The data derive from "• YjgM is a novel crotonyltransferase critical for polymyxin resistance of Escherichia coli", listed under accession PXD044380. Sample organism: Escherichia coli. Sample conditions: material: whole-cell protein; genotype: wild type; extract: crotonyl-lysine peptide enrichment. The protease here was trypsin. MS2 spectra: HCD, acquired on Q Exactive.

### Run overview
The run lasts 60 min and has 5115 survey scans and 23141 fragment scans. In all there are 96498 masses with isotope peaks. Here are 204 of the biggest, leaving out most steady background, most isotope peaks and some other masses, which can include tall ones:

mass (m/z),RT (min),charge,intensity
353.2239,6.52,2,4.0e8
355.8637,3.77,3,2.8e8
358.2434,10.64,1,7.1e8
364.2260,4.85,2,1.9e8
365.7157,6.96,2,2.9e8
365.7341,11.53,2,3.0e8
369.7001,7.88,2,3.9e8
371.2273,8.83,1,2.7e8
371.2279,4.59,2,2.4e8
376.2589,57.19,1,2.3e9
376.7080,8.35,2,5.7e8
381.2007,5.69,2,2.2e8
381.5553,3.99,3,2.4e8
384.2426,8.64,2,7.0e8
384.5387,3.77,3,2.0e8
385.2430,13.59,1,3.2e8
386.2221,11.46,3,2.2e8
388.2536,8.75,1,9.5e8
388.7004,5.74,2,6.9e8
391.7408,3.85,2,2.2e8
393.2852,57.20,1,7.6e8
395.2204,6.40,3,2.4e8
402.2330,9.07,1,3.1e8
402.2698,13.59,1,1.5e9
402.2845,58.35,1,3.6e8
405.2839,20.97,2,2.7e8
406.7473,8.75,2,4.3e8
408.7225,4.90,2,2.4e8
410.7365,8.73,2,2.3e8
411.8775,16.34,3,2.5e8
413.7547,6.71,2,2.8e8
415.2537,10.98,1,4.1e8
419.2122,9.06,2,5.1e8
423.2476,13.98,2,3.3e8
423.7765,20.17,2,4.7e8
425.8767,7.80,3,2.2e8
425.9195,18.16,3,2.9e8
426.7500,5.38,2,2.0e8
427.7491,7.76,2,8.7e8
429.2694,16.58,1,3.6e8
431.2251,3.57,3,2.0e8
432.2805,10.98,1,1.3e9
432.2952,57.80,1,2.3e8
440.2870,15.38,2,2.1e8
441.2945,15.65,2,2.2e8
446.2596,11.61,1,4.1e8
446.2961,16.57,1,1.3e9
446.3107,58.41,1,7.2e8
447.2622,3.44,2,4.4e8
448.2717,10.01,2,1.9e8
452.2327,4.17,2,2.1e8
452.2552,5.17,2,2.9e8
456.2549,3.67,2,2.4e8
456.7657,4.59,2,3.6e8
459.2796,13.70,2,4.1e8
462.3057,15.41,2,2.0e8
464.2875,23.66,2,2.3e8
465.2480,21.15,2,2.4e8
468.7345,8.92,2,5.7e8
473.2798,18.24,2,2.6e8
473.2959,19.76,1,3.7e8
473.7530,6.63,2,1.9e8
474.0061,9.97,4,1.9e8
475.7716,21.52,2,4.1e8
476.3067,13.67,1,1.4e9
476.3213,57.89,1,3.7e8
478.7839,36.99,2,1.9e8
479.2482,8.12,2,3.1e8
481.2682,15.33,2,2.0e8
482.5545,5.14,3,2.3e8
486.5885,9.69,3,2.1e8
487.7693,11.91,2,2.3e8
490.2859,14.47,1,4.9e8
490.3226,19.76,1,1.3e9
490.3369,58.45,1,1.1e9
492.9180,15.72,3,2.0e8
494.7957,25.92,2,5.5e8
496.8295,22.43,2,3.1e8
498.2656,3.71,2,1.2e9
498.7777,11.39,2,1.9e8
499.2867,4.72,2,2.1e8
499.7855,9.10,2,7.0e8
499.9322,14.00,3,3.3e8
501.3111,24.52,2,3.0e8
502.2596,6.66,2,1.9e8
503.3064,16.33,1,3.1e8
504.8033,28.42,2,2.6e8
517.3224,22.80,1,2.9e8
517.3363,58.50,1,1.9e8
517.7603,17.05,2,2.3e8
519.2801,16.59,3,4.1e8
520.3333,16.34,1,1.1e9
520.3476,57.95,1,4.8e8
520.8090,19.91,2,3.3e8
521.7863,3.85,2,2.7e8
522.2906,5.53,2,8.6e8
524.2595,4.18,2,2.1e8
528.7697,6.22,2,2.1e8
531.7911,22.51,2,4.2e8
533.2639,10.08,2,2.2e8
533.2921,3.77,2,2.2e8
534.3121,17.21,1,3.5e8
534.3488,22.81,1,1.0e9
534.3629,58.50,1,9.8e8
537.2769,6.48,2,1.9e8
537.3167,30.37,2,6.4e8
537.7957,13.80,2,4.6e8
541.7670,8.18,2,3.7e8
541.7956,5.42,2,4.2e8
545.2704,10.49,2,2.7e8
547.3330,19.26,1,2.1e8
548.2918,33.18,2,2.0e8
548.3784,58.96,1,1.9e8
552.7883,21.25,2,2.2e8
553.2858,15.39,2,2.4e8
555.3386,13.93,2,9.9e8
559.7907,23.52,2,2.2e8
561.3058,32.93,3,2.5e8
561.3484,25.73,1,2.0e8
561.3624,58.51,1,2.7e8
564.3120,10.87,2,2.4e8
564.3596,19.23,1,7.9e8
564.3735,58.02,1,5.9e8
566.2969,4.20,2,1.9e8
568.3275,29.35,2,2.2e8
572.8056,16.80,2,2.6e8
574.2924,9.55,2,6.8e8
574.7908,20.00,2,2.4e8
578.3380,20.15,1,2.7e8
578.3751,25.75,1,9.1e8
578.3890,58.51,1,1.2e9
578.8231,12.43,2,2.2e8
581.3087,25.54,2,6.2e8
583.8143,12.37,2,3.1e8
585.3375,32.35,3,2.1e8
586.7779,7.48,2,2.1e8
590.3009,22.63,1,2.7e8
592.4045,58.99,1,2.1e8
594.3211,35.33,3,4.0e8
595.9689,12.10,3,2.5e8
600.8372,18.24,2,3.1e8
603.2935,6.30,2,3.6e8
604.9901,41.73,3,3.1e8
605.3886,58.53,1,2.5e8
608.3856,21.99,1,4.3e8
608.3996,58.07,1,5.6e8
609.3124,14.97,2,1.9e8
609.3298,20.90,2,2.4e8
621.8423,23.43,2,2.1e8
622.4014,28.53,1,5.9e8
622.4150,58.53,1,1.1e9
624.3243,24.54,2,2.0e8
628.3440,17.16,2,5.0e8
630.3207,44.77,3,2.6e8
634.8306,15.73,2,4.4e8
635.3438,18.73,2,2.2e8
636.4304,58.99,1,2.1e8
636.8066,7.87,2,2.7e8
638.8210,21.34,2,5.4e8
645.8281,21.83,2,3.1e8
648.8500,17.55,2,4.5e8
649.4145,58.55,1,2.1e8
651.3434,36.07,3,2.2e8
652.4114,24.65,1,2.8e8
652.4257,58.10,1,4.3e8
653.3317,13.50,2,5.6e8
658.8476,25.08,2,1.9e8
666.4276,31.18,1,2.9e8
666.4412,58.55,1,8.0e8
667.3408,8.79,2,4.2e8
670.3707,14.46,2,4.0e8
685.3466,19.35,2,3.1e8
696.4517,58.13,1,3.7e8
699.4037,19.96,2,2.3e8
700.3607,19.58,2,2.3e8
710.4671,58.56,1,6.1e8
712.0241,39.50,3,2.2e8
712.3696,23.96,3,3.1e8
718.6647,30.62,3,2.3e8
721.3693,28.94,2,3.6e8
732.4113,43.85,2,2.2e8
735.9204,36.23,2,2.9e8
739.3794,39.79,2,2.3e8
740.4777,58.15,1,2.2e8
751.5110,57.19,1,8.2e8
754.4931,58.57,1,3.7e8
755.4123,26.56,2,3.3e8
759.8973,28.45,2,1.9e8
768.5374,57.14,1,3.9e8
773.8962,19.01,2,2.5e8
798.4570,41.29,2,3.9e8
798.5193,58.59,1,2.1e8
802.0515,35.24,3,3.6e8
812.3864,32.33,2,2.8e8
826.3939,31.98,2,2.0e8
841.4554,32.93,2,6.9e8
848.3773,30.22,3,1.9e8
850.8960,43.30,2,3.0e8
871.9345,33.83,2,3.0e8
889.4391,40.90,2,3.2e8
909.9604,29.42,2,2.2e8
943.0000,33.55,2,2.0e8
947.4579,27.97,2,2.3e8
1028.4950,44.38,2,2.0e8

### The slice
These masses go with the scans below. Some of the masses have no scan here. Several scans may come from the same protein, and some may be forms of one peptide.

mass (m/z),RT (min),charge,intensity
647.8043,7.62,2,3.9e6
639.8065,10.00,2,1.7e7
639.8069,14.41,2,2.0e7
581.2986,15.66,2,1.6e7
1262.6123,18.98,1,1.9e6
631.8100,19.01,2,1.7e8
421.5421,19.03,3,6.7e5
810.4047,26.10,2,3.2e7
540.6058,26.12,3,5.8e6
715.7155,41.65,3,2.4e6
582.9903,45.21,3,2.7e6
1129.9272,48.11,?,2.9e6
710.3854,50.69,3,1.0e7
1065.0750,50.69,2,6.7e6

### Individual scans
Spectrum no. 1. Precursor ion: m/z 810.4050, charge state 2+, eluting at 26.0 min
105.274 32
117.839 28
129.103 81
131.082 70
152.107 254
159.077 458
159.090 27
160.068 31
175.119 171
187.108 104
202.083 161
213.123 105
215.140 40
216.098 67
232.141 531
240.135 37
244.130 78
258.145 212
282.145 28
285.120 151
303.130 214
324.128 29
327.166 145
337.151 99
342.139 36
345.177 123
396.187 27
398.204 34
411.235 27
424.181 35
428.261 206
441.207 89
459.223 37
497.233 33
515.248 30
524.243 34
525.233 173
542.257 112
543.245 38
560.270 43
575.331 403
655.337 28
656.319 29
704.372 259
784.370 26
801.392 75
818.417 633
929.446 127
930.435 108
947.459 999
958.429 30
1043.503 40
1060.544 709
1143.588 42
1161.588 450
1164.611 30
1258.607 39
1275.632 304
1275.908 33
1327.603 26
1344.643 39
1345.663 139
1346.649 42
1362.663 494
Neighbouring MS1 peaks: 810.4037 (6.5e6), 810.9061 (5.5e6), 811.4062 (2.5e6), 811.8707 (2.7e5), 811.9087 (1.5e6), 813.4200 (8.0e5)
Interpreted peaks: 175.119 (y1), 232.141 (y2), 428.261 (y3), 575.331 (y4), 704.372 (y5), 818.417 (y6), 947.459 (y7), 1060.544 (y8), 1161.588 (y9), 1275.632 (y10), 1362.663 (y11), 159.077 (b2), 258.145 (b3), 345.177 (b4), 459.223 (b5), 560.270 (b6), 411.235 (y3-NH3), 929.446 (y7-H2O), 930.435 (y7-NH3), 1143.588 (y9-H2O), 1258.607 (y10-NH3), 1344.643 (y11-H2O), 240.135 (b3-H2O), 327.166 (b4-H2O), 441.207 (b5-H2O), 542.257 (b6-H2O), 543.245 (b6-NH3), 655.337 (b7-H2O), 656.319 (b7-NH3), 131.082 (a2), 187.108 (internal VS), 202.083 (internal SN), 215.140 (internal TL), 216.098 (internal NT), 244.130 (internal GVS), 285.120 (internal SNT-H2O), 303.130 (internal SNT)
Assignment: TGVSNTLENEFK[Crotonyl]GR
Conf.: 0.99
Other contenders: none found

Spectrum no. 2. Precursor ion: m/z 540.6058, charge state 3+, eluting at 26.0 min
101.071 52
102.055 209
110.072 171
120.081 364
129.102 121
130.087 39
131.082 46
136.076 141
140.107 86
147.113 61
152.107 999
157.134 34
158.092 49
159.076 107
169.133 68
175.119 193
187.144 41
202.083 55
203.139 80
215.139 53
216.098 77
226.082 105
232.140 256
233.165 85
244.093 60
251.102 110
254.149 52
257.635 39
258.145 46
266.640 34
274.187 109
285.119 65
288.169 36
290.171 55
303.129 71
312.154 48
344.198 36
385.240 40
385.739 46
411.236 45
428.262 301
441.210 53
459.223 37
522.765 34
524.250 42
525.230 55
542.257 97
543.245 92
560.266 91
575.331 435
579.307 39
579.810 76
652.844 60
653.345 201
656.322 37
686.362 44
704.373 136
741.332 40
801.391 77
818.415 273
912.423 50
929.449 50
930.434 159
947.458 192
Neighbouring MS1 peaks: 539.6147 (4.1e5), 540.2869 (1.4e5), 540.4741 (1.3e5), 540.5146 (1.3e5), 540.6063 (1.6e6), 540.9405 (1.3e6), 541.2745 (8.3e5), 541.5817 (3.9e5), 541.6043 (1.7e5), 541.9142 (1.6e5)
The same neutral mass as scan 1, at another charge and at about the same time. Shared peaks include that scan's b6, y1, y2, y3, y4, y5, y6 and y7.
Interpreted peaks: 175.119 (y1), 232.140 (y2), 428.262 (y3), 575.331 (y4), 288.169 (y4^2+), 704.373 (y5), 818.415 (y6), 947.458 (y7), 159.076 (b2), 258.145 (b3), 459.223 (b5), 560.266 (b6), 158.092 (y1-NH3), 411.236 (y3-NH3), 686.362 (y5-H2O), 801.391 (y6-NH3), 929.449 (y7-H2O), 930.434 (y7-NH3), 441.210 (b5-H2O), 542.257 (b6-H2O), 543.245 (b6-NH3), 656.322 (b7-NH3), 131.082 (a2), 187.144 (internal TL-CO), 202.083 (internal SN), 215.139 (internal TL), 216.098 (internal NT), 226.082 (internal EN-H2O), 244.093 (internal EN), 254.149 (internal K[Crotonyl]G), 285.119 (internal SNT-H2O), 303.129 (internal SNT), 344.198 (internal FK[Crotonyl]), 102.055 (E immonium), 120.081 (F immonium)
Assignment: TGVSNTLENEFK[Crotonyl]GR
Conf.: 0.99
Other contenders: none found

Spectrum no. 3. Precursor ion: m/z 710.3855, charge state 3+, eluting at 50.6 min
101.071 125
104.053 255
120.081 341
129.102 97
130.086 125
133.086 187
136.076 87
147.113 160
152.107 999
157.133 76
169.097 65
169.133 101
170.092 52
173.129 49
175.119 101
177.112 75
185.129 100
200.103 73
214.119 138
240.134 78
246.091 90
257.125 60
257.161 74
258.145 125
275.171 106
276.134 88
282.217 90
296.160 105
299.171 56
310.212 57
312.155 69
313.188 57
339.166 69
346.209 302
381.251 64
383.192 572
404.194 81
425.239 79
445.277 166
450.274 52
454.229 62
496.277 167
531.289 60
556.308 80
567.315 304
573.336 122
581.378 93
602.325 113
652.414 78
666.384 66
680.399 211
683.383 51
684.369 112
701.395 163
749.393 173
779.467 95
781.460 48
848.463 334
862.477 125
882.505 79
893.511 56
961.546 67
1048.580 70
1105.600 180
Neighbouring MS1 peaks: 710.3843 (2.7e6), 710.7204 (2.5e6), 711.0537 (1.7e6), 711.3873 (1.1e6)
Interpreted peaks: 147.113 (y1), 275.171 (y2), 346.209 (y3), 445.277 (y4), 573.336 (y5), 701.395 (y6), 848.463 (y7), 961.546 (y8), 1048.580 (y9), 1105.600 (y10), 383.192 (b3), 496.277 (b4), 567.315 (b5), 680.399 (b6), 779.467 (b7), 893.511 (b8), 129.102 (y1-H2O), 130.086 (y1-NH3), 257.161 (y2-H2O), 258.145 (y2-NH3), 556.308 (y5-NH3), 684.369 (y6-NH3), 157.133 (internal IA-CO), 185.129 (internal IA), 200.103 (internal AQ), 214.119 (internal VN), 246.091 (internal NM), 257.125 (internal QQ), 276.134 (internal FQ), 282.217 (internal K[Crotonyl]I-CO), 299.171 (internal QVA), 310.212 (internal K[Crotonyl]I), 312.155 (internal DK[Crotonyl]), 381.251 (internal K[Crotonyl]IA), 404.194 (internal FQQ), 425.239 (internal DK[Crotonyl]I), 101.071 (Q immonium), 104.053 (M immonium), 120.081 (F immonium)
Assignment: ADK[Crotonyl]IAIVNMGSLFQQVAQK
Conf.: 0.90
Other contenders: none found

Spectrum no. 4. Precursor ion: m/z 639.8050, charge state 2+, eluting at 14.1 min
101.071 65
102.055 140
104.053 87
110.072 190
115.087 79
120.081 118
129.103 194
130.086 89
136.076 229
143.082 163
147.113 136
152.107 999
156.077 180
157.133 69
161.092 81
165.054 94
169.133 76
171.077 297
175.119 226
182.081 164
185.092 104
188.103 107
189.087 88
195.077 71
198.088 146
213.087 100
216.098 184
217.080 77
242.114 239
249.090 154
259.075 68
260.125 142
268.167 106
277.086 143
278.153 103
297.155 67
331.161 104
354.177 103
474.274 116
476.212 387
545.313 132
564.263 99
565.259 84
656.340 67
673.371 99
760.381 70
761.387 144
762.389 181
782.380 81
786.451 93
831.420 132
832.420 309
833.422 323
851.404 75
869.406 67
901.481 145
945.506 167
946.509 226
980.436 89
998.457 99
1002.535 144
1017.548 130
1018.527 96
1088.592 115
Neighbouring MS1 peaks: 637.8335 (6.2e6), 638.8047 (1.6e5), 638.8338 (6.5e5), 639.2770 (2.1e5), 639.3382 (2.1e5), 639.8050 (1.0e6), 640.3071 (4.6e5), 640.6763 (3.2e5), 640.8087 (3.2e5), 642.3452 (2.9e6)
Interpreted peaks: 147.113 (y1), 278.153 (y2), 474.274 (y3), 545.313 (y4), 673.371 (y5), 786.451 (y6), 901.481 (y7), 1002.535 (y8), 277.086 (b2), 129.103 (y1-H2O), 130.086 (y1-NH3), 656.340 (y5-NH3), 213.087 (b2-CH4SO), 259.075 (b2-H2O), 249.090 (a2), 101.071 (Q immonium), 102.055 (E immonium), 104.053 (M immonium)
Assignment: M[Oxidation]ETDLQAK[Crotonyl]MK
Conf.: 0.99
Other contenders: none found

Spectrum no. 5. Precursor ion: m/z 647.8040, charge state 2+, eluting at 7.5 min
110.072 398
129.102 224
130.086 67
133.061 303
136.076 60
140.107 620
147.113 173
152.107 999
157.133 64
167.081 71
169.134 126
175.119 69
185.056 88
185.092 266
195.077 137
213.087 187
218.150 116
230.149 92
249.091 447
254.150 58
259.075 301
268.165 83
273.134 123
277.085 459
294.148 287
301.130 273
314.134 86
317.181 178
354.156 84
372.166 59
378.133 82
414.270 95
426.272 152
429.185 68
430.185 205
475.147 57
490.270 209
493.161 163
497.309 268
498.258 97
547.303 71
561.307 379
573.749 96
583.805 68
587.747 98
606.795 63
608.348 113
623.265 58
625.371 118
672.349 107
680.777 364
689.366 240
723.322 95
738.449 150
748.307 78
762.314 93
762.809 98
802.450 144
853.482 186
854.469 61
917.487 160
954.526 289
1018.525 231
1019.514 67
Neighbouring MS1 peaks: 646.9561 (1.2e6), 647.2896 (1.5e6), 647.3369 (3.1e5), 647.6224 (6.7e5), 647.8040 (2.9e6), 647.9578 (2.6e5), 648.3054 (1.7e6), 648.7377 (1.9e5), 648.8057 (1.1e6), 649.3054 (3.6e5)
Against scan 4, this peptide measures about 16.00 Da heavier. Recurring here: that scan's b2 and y1. Shifted by that mass: scan 4's y2 to 294.148, y3 to 490.270, y4 to 561.307, y5 to 689.366, y6 to 802.450.
Interpreted peaks: 147.113 (y1), 294.148 (y2), 490.270 (y3), 561.307 (y4), 689.366 (y5), 802.450 (y6), 1018.525 (y8), 277.085 (b2), 378.133 (b3), 493.161 (b4), 129.102 (y1-H2O), 130.086 (y1-NH3), 230.149 (y2-CH4SO), 426.272 (y3-CH4SO), 497.309 (y4-CH4SO), 625.371 (y5-CH4SO), 738.449 (y6-CH4SO), 853.482 (y7-CH4SO), 954.526 (y8-CH4SO), 213.087 (b2-CH4SO), 259.075 (b2-H2O), 314.134 (b3-CH4SO), 475.147 (b4-H2O), 249.091 (a2)
Assignment: M[Oxidation]ETDLQAK[Crotonyl]M[Oxidation]K
Conf.: 0.99
Other contenders: none found

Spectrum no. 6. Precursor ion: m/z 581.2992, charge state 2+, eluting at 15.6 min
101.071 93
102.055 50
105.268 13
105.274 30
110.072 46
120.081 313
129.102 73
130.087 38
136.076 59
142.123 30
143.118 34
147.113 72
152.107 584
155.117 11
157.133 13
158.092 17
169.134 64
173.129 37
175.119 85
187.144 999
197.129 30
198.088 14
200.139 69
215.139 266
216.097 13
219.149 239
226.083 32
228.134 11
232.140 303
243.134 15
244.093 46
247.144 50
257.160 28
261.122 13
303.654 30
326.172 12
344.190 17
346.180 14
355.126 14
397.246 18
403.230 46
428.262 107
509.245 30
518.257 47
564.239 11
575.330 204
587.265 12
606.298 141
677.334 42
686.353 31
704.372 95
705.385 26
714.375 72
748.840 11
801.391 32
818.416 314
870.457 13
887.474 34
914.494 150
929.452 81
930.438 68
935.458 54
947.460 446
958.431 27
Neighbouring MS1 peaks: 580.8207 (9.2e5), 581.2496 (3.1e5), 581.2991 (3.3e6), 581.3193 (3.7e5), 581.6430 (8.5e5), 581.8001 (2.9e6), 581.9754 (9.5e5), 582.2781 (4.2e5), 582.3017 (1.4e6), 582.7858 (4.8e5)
Against scan 1, the neutral mass is about 458.21 Da lighter. Recurring here: that scan's y1, y2, y3, y4, y5, y6 and y7.
Interpreted peaks: 175.119 (y1), 232.140 (y2), 428.262 (y3), 575.330 (y4), 704.372 (y5), 818.416 (y6), 947.460 (y7), 215.139 (b2), 587.265 (b5), 158.092 (y1-NH3), 801.391 (y6-NH3), 929.452 (y7-H2O), 930.438 (y7-NH3), 197.129 (b2-H2O), 326.172 (b3-H2O), 187.144 (a2), 216.097 (internal EN-CO), 226.083 (internal EN-H2O), 243.134 (internal LE), 244.093 (internal EN), 102.055 (E immonium), 120.081 (F immonium)
Assignment: TLENEFK[Crotonyl]GR
Conf.: 0.90
Other contenders: none found

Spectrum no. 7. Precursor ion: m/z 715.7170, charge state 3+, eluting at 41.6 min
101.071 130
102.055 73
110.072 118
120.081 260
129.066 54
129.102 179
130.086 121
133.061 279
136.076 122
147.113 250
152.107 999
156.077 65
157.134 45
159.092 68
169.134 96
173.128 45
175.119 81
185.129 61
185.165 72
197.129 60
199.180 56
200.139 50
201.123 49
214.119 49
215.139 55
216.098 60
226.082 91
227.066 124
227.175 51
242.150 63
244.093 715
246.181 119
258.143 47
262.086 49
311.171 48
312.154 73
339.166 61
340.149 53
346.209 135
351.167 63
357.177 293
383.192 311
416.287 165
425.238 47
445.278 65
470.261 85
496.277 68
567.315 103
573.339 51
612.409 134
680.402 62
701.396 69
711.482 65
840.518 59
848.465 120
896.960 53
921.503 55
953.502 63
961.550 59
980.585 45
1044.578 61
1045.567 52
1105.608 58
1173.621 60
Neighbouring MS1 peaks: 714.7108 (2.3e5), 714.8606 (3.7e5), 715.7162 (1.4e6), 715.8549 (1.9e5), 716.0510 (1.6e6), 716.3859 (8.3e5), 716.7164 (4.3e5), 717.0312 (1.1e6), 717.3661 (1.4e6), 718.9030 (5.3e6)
Compared with scan 3, this peptide measures about 15.99 Da heavier. Recurring here: scan 3's y1, y3, y4, y5, y6, y7, y8 and y10.
Interpreted peaks: 147.113 (y1), 346.209 (y3), 445.278 (y4), 573.339 (y5), 701.396 (y6), 848.465 (y7), 961.550 (y8), 1105.608 (y10), 383.192 (b3), 496.277 (b4), 567.315 (b5), 680.402 (b6), 129.102 (y1-H2O), 130.086 (y1-NH3), 258.143 (y2-NH3), 425.238 (internal DK[Crotonyl]I), 101.071 (Q immonium), 120.081 (F immonium)
Assignment: ADK[Crotonyl]IAIVNM[Oxidation]GSLFQQVAQK
Conf.: 0.90
Other contenders: none found

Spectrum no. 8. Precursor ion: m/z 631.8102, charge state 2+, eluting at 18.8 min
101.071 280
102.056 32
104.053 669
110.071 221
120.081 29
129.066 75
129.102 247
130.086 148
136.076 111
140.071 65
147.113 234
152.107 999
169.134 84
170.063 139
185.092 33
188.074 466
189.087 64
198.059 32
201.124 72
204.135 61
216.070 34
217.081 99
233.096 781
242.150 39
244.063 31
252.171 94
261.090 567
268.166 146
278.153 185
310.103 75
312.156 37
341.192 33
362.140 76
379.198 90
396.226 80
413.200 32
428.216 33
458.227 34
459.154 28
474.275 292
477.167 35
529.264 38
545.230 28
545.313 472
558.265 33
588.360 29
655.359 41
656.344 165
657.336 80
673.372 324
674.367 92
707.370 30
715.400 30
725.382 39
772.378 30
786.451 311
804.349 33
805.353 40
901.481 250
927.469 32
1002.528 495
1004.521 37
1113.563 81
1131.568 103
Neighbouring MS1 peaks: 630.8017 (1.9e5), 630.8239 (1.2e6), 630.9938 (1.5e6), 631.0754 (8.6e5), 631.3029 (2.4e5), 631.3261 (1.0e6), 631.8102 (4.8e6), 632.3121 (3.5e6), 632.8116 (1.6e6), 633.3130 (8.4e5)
Against scan 4, this peptide measures about 15.99 Da lighter. Shared peaks include scan 4's y1, y2, y3, y4, y5, y6, y7 and y8. Shifted by that mass: scan 4's b2 to 261.090.
Interpreted peaks: 147.113 (y1), 278.153 (y2), 474.275 (y3), 545.313 (y4), 673.372 (y5), 786.451 (y6), 901.481 (y7), 1002.528 (y8), 1131.568 (y9), 261.090 (b2), 362.140 (b3), 477.167 (b4), 129.102 (y1-H2O), 130.086 (y1-NH3), 656.344 (y5-NH3), 1113.563 (y9-H2O), 459.154 (b4-H2O), 233.096 (a2), 189.087 (internal TD-CO), 217.081 (internal TD), 242.150 (internal LQ), 268.166 (internal AK[Crotonyl]), 396.226 (internal QAK[Crotonyl]), 428.216 (internal DLQA), 458.227 (internal TDLQ), 101.071 (Q immonium), 102.056 (E immonium), 104.053 (M immonium)
Assignment: METDLQAK[Crotonyl]MK
Conf.: 0.99
Other contenders: none found

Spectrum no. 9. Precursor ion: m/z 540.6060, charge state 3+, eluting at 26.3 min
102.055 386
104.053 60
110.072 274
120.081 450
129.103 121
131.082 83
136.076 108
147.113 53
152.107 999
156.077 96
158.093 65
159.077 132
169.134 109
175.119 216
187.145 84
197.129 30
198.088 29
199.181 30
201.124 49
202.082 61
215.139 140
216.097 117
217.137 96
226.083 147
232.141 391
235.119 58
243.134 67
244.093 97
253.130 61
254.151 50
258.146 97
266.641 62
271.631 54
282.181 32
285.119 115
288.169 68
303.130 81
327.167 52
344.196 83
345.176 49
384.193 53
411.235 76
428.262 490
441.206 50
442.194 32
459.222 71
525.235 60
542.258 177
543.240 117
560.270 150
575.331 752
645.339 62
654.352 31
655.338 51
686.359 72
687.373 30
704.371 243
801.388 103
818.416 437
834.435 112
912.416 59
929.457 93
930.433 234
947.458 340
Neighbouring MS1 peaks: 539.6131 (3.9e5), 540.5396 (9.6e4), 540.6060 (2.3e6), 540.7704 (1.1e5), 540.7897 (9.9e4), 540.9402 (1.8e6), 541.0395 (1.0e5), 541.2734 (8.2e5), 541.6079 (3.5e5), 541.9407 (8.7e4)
Same precursor as scan 2 and at about the same time. Shared peaks include that scan's y1, y2, y3, y4, y4^2+, y5, y6 and y7.
Interpreted peaks: 175.119 (y1), 232.141 (y2), 428.262 (y3), 575.331 (y4), 288.169 (y4^2+), 704.371 (y5), 818.416 (y6), 947.458 (y7), 159.077 (b2), 258.146 (b3), 345.176 (b4), 459.222 (b5), 560.270 (b6), 158.093 (y1-NH3), 411.235 (y3-NH3), 686.359 (y5-H2O), 801.388 (y6-NH3), 930.433 (y7-NH3), 327.167 (b4-H2O), 441.206 (b5-H2O), 442.194 (b5-NH3), 542.258 (b6-H2O), 543.240 (b6-NH3), 655.338 (b7-H2O), 131.082 (a2), 187.145 (internal TL-CO), 197.129 (internal TL-H2O), 198.088 (internal NT-H2O), 202.082 (internal SN), 215.139 (internal TL), 216.097 (internal NT), 226.083 (internal EN-H2O), 243.134 (internal LE), 244.093 (internal EN), 254.151 (internal K[Crotonyl]G), 285.119 (internal SNT-H2O), 303.130 (internal SNT), 344.196 (internal FK[Crotonyl]), 102.055 (E immonium), 120.081 (F immonium)
Assignment: TGVSNTLENEFK[Crotonyl]GR
Conf.: 0.99
Other contenders: none found

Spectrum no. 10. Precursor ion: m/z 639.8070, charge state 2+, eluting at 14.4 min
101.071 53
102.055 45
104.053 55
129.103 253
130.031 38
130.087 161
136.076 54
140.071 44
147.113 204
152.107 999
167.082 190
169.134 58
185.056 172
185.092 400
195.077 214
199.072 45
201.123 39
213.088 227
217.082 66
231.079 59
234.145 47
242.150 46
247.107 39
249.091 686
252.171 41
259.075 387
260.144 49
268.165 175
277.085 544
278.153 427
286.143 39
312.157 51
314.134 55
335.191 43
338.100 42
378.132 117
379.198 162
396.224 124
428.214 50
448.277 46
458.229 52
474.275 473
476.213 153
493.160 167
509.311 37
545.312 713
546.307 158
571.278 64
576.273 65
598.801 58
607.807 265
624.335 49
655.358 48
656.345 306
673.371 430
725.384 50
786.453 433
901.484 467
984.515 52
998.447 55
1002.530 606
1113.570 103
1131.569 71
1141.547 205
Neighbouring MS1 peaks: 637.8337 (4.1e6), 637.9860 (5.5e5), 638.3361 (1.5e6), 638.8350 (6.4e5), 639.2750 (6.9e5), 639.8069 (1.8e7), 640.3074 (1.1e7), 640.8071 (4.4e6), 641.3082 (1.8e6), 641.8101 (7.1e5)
The same precursor as scan 4 and at about the same time. Recurring here: that scan's y1, y2, y3, y4, y5, y6, y7 and y8.
Interpreted peaks: 147.113 (y1), 278.153 (y2), 474.275 (y3), 545.312 (y4), 673.371 (y5), 786.453 (y6), 901.484 (y7), 1002.530 (y8), 1131.569 (y9), 277.085 (b2), 378.132 (b3), 493.160 (b4), 129.103 (y1-H2O), 130.087 (y1-NH3), 260.144 (y2-H2O), 656.345 (y5-NH3), 984.515 (y8-H2O), 1113.570 (y9-H2O), 213.088 (b2-CH4SO), 259.075 (b2-H2O), 314.134 (b3-CH4SO), 249.091 (a2), 607.807 (precursor-CH4SO^2+), 199.072 (internal TD-H2O), 217.082 (internal TD), 242.150 (internal LQ), 268.165 (internal AK[Crotonyl]), 396.224 (internal QAK[Crotonyl]), 428.214 (internal DLQA), 509.311 (internal LQAK[Crotonyl]), 101.071 (Q immonium), 102.055 (E immonium), 104.053 (M immonium)
Assignment: M[Oxidation]ETDLQAK[Crotonyl]MK
Conf.: 0.99
Other contenders: none found

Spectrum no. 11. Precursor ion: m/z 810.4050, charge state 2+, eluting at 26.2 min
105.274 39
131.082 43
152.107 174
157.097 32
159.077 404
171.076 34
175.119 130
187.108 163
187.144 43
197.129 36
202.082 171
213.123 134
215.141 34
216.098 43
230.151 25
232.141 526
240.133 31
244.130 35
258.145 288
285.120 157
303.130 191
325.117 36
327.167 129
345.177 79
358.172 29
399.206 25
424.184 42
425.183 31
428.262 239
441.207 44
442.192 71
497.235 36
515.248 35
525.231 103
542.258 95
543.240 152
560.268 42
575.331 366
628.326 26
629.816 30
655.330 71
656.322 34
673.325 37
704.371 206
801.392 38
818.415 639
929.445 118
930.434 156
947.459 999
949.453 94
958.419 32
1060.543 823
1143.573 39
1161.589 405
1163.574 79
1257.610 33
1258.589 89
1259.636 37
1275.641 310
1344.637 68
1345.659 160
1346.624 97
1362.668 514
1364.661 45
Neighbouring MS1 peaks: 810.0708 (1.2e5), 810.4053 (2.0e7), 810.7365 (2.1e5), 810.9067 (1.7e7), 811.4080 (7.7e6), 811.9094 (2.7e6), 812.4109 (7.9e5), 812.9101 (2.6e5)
The same precursor as scan 1 and at about the same time. Shared peaks include that scan's y4, y5, y6, y7, y8, y9, y10 and y11.
Interpreted peaks: 175.119 (y1), 232.141 (y2), 428.262 (y3), 575.331 (y4), 704.371 (y5), 818.415 (y6), 947.459 (y7), 1060.543 (y8), 1161.589 (y9), 1275.641 (y10), 1362.668 (y11), 159.077 (b2), 258.145 (b3), 345.177 (b4), 560.268 (b6), 929.445 (y7-H2O), 930.434 (y7-NH3), 1143.573 (y9-H2O), 673.325 (y11-NH3^2+), 240.133 (b3-H2O), 327.167 (b4-H2O), 441.207 (b5-H2O), 442.192 (b5-NH3), 542.258 (b6-H2O), 543.240 (b6-NH3), 656.322 (b7-NH3), 131.082 (a2), 230.151 (a3), 157.097 (internal GV), 187.108 (internal VS), 187.144 (internal TL-CO), 197.129 (internal TL-H2O), 202.082 (internal SN), 215.141 (internal TL), 216.098 (internal NT), 244.130 (internal GVS), 285.120 (internal SNT-H2O), 303.130 (internal SNT), 358.172 (internal GVSN)
Assignment: TGVSNTLENEFK[Crotonyl]GR
Conf.: 0.99
Other contenders: none found

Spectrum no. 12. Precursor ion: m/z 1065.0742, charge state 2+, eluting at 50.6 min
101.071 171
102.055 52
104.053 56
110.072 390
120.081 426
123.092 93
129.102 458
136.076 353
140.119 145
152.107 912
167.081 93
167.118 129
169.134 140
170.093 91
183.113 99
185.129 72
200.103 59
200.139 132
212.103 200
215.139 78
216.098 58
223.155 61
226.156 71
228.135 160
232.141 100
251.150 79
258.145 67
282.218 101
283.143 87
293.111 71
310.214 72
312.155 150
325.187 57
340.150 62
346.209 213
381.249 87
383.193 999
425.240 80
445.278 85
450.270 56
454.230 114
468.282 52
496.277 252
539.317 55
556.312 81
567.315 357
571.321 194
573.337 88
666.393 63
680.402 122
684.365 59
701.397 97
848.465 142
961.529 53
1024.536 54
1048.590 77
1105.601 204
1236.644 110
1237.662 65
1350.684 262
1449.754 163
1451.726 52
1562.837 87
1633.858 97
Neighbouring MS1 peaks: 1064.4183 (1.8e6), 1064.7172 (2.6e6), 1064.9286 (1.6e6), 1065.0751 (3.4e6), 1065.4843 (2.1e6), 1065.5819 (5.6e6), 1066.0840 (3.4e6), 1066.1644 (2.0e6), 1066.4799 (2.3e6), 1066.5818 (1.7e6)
Same neutral mass as scan 3, at another charge and at about the same time. Recurring here: scan 3's b5, b6, y3, y4, y5, y6, y7 and y10.
Interpreted peaks: 346.209 (y3), 445.278 (y4), 573.337 (y5), 701.397 (y6), 848.465 (y7), 1105.601 (y10), 1236.644 (y11), 1350.684 (y12), 1449.754 (y13), 1562.837 (y14), 383.193 (b3), 496.277 (b4), 567.315 (b5), 680.402 (b6), 129.102 (y1-H2O), 258.145 (y2-NH3), 556.312 (y5-NH3), 684.365 (y6-NH3), 468.282 (a4), 539.317 (a5), 185.129 (internal IA), 200.103 (internal AQ), 200.139 (internal QV-CO), 228.135 (internal QV), 282.218 (internal K[Crotonyl]I-CO), 310.214 (internal K[Crotonyl]I), 312.155 (internal DK[Crotonyl]), 381.249 (internal K[Crotonyl]IA), 425.240 (internal DK[Crotonyl]I), 101.071 (Q immonium), 104.053 (M immonium), 120.081 (F immonium)
Assignment: ADK[Crotonyl]IAIVNMGSLFQQVAQK
Conf.: 0.90
Other contenders: none found

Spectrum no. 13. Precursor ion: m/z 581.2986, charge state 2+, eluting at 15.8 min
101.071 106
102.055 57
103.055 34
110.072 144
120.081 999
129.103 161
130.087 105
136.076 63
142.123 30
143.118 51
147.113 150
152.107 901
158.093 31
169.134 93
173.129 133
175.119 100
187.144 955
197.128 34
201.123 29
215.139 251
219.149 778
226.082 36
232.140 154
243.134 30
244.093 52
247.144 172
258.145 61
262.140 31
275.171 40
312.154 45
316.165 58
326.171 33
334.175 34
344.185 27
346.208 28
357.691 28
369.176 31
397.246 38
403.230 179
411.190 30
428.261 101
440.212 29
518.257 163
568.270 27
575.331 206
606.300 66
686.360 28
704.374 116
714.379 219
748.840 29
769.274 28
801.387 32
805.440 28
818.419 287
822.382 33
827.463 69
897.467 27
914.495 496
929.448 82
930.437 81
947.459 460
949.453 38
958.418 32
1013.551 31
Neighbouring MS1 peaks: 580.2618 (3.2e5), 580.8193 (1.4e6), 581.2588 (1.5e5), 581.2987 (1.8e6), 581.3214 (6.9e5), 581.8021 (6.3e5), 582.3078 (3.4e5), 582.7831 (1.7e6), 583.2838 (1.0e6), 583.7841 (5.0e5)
The same precursor as scan 6 and at about the same time. The peaks in common include scan 6's b2, y1, y2, y3, y4, y5, y6 and y7.
Interpreted peaks: 175.119 (y1), 232.140 (y2), 428.261 (y3), 575.331 (y4), 704.374 (y5), 818.419 (y6), 947.459 (y7), 215.139 (b2), 344.185 (b3), 158.093 (y1-NH3), 686.360 (y5-H2O), 801.387 (y6-NH3), 929.448 (y7-H2O), 930.437 (y7-NH3), 197.128 (b2-H2O), 326.171 (b3-H2O), 440.212 (b4-H2O), 187.144 (a2), 226.082 (internal EN-H2O), 243.134 (internal LE), 244.093 (internal EN), 102.055 (E immonium), 120.081 (F immonium)
Assignment: TLENEFK[Crotonyl]GR
Conf.: 0.90
Other contenders: none found

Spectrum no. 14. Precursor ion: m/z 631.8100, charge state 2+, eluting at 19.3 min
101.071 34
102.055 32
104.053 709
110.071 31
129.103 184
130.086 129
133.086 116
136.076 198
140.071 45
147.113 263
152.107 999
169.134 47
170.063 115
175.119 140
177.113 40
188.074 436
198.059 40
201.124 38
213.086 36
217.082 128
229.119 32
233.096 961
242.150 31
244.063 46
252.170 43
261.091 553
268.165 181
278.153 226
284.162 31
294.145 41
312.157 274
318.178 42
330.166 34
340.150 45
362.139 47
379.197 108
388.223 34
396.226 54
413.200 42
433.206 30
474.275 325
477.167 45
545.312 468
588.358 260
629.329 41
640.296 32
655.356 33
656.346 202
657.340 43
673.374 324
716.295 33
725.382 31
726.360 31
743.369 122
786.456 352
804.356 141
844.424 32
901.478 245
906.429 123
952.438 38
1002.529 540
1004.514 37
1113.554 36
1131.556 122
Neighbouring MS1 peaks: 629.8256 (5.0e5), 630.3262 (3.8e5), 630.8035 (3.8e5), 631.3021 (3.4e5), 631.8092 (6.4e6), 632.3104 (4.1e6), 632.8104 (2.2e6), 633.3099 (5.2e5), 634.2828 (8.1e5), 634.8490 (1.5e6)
Same precursor as scan 8. Shared peaks include that scan's y1, y2, y3, y4, y5, y6, y7 and y8.
Interpreted peaks: 147.113 (y1), 278.153 (y2), 474.275 (y3), 545.312 (y4), 673.374 (y5), 786.456 (y6), 901.478 (y7), 1002.529 (y8), 261.091 (b2), 362.139 (b3), 477.167 (b4), 129.103 (y1-H2O), 130.086 (y1-NH3), 656.346 (y5-NH3), 1113.554 (y9-H2O), 233.096 (a2), 201.124 (internal DL-CO), 217.082 (internal TD), 229.119 (internal DL), 242.150 (internal LQ), 268.165 (internal AK[Crotonyl]), 312.157 (internal TDL-H2O), 330.166 (internal TDL), 396.226 (internal QAK[Crotonyl]), 101.071 (Q immonium), 102.055 (E immonium), 104.053 (M immonium)
Assignment: METDLQAK[Crotonyl]MK
Conf.: 0.99
Other contenders: none found

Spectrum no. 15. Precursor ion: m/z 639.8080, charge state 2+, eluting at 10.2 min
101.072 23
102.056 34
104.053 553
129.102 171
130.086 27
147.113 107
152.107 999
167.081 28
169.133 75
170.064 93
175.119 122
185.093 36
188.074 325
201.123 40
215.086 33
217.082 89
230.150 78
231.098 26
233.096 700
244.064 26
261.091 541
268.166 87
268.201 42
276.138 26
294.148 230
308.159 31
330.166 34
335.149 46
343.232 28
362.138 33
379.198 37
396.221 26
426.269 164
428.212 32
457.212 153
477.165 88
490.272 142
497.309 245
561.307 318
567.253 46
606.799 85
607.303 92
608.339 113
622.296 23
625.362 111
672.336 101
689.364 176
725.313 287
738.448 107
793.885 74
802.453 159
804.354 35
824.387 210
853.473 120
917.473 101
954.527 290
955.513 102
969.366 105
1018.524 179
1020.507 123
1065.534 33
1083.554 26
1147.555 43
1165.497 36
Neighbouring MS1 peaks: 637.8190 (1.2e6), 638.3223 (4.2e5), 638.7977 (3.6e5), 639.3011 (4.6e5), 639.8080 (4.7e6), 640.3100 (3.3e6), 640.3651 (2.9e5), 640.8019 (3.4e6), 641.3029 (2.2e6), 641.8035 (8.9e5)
Relative to scan 5, the neutral mass is about 15.99 Da lighter. The peaks in common include scan 5's y1, y2, y3, y4, y5, y6 and y8. Moved by the same mass: scan 5's b2 to 261.091, b3 to 362.138, b4 to 477.165.
Interpreted peaks: 147.113 (y1), 294.148 (y2), 490.272 (y3), 561.307 (y4), 689.364 (y5), 802.453 (y6), 917.473 (y7), 1018.524 (y8), 261.091 (b2), 362.138 (b3), 477.165 (b4), 129.102 (y1-H2O), 130.086 (y1-NH3), 230.150 (y2-CH4SO), 276.138 (y2-H2O), 426.269 (y3-CH4SO), 497.309 (y4-CH4SO), 625.362 (y5-CH4SO), 672.336 (y5-NH3), 738.448 (y6-CH4SO), 853.473 (y7-CH4SO), 954.527 (y8-CH4SO), 233.096 (a2), 217.082 (internal TD), 231.098 (internal ET), 268.166 (internal AK[Crotonyl]), 330.166 (internal TDL), 396.221 (internal QAK[Crotonyl]), 428.212 (internal DLQA), 101.072 (Q immonium), 102.056 (E immonium), 104.053 (M immonium)
Assignment: METDLQAK[Crotonyl]M[Oxidation]K
Conf.: 0.99
Other contenders: none found

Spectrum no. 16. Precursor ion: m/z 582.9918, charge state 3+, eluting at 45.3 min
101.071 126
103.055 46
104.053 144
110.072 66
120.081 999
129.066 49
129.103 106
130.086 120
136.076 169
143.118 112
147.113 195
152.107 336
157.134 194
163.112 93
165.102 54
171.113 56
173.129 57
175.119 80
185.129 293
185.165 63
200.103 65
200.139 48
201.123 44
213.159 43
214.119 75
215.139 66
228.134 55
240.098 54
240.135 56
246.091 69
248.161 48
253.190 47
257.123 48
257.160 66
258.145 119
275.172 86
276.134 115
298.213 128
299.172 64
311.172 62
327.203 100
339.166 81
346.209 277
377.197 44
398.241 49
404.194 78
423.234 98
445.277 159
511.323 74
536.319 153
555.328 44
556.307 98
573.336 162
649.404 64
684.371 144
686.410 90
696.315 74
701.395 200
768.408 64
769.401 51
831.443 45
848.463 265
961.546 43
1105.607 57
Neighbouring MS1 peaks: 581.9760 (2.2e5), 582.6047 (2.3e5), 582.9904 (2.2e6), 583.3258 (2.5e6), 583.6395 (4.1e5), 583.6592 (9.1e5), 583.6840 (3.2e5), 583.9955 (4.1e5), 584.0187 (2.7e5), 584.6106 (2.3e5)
Compared with scan 12, the neutral mass is about 382.18 Da lighter. Recurring here: scan 12's y3, y4, y5, y6, y7 and y10. Moved by the same mass: that scan's b5 to 185.129 (b2 here).
Interpreted peaks: 147.113 (y1), 275.172 (y2), 346.209 (y3), 445.277 (y4), 573.336 (y5), 701.395 (y6), 848.463 (y7), 961.546 (y8), 1105.607 (y10), 185.129 (b2), 298.213 (b3), 511.323 (b5), 129.103 (y1-H2O), 130.086 (y1-NH3), 257.160 (y2-H2O), 258.145 (y2-NH3), 556.307 (y5-NH3), 684.371 (y6-NH3), 831.443 (y7-NH3), 768.408 (b8-H2O), 157.134 (a2), 143.118 (internal VA-CO), 171.113 (internal VA), 173.129 (internal SL-CO), 185.165 (internal IV-CO), 200.103 (internal AQ), 200.139 (internal QV-CO), 201.123 (internal SL), 213.159 (internal IV), 214.119 (internal VN), 228.134 (internal QV), 246.091 (internal NM), 257.123 (internal QQ), 276.134 (internal FQ), 299.172 (internal QVA), 327.203 (internal IVN), 398.241 (internal AIVN), 404.194 (internal FQQ), 101.071 (Q immonium), 104.053 (M immonium), 120.081 (F immonium)
Assignment: IAIVNMGSLFQQVAQK
Conf.: 0.99
Other contenders: none found

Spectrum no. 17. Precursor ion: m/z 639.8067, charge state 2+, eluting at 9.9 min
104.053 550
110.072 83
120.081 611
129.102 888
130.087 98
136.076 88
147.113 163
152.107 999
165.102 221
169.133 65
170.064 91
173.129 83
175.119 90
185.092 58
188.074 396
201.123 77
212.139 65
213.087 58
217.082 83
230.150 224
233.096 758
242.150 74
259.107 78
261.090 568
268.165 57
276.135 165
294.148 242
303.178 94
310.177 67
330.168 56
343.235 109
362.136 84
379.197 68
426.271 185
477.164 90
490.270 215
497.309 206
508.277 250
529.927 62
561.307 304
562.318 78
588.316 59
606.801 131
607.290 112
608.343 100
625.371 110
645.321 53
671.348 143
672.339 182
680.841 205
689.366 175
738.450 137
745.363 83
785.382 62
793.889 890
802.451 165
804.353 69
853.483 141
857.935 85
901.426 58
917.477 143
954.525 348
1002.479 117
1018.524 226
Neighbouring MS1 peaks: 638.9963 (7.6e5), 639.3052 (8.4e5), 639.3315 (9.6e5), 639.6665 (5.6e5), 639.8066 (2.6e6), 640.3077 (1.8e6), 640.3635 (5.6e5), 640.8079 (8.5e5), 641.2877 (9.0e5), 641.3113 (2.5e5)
The same precursor as scan 15 and at about the same time. The peaks in common include scan 15's y1, y2, y3, y4, y5, y6, y7 and y8.
Interpreted peaks: 147.113 (y1), 294.148 (y2), 490.270 (y3), 561.307 (y4), 689.366 (y5), 802.451 (y6), 917.477 (y7), 1018.524 (y8), 261.090 (b2), 362.136 (b3), 477.164 (b4), 129.102 (y1-H2O), 130.087 (y1-NH3), 230.150 (y2-CH4SO), 426.271 (y3-CH4SO), 497.309 (y4-CH4SO), 625.371 (y5-CH4SO), 672.339 (y5-NH3), 738.450 (y6-CH4SO), 853.483 (y7-CH4SO), 954.525 (y8-CH4SO), 233.096 (a2), 330.168 (internal TDL), 104.053 (M immonium)
Assignment: METDLQAK[Crotonyl]M[Oxidation]K
Conf.: 0.99
Other contenders: none found

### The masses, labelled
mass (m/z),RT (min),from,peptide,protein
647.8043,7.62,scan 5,M[Oxidation]ETDLQAK[Crotonyl]M[Oxidation]K,skp
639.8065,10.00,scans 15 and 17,METDLQAK[Crotonyl]M[Oxidation]K,skp
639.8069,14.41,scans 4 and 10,M[Oxidation]ETDLQAK[Crotonyl]MK,skp
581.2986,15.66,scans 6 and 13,TLENEFK[Crotonyl]GR,skp
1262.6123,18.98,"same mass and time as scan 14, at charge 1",METDLQAK[Crotonyl]MK,skp
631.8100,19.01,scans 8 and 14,METDLQAK[Crotonyl]MK,skp
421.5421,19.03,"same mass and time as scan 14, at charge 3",METDLQAK[Crotonyl]MK,skp
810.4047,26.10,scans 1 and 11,TGVSNTLENEFK[Crotonyl]GR,skp
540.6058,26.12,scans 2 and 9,TGVSNTLENEFK[Crotonyl]GR,skp
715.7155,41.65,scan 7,ADK[Crotonyl]IAIVNM[Oxidation]GSLFQQVAQK,skp
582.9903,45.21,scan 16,IAIVNMGSLFQQVAQK,skp
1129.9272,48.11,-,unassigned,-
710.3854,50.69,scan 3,ADK[Crotonyl]IAIVNMGSLFQQVAQK,skp
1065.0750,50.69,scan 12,ADK[Crotonyl]IAIVNMGSLFQQVAQK,skp

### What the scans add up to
- Scans 1, 2, 3, 4, 5, 6, 7, 8, 9, 10, 11, 12, 13, 14, 15, 16 and 17: 5 peptides of Chaperone protein Skp (skp, P0AEU9). These scans cover residues 21-53 and 60-69 of its 161 residues.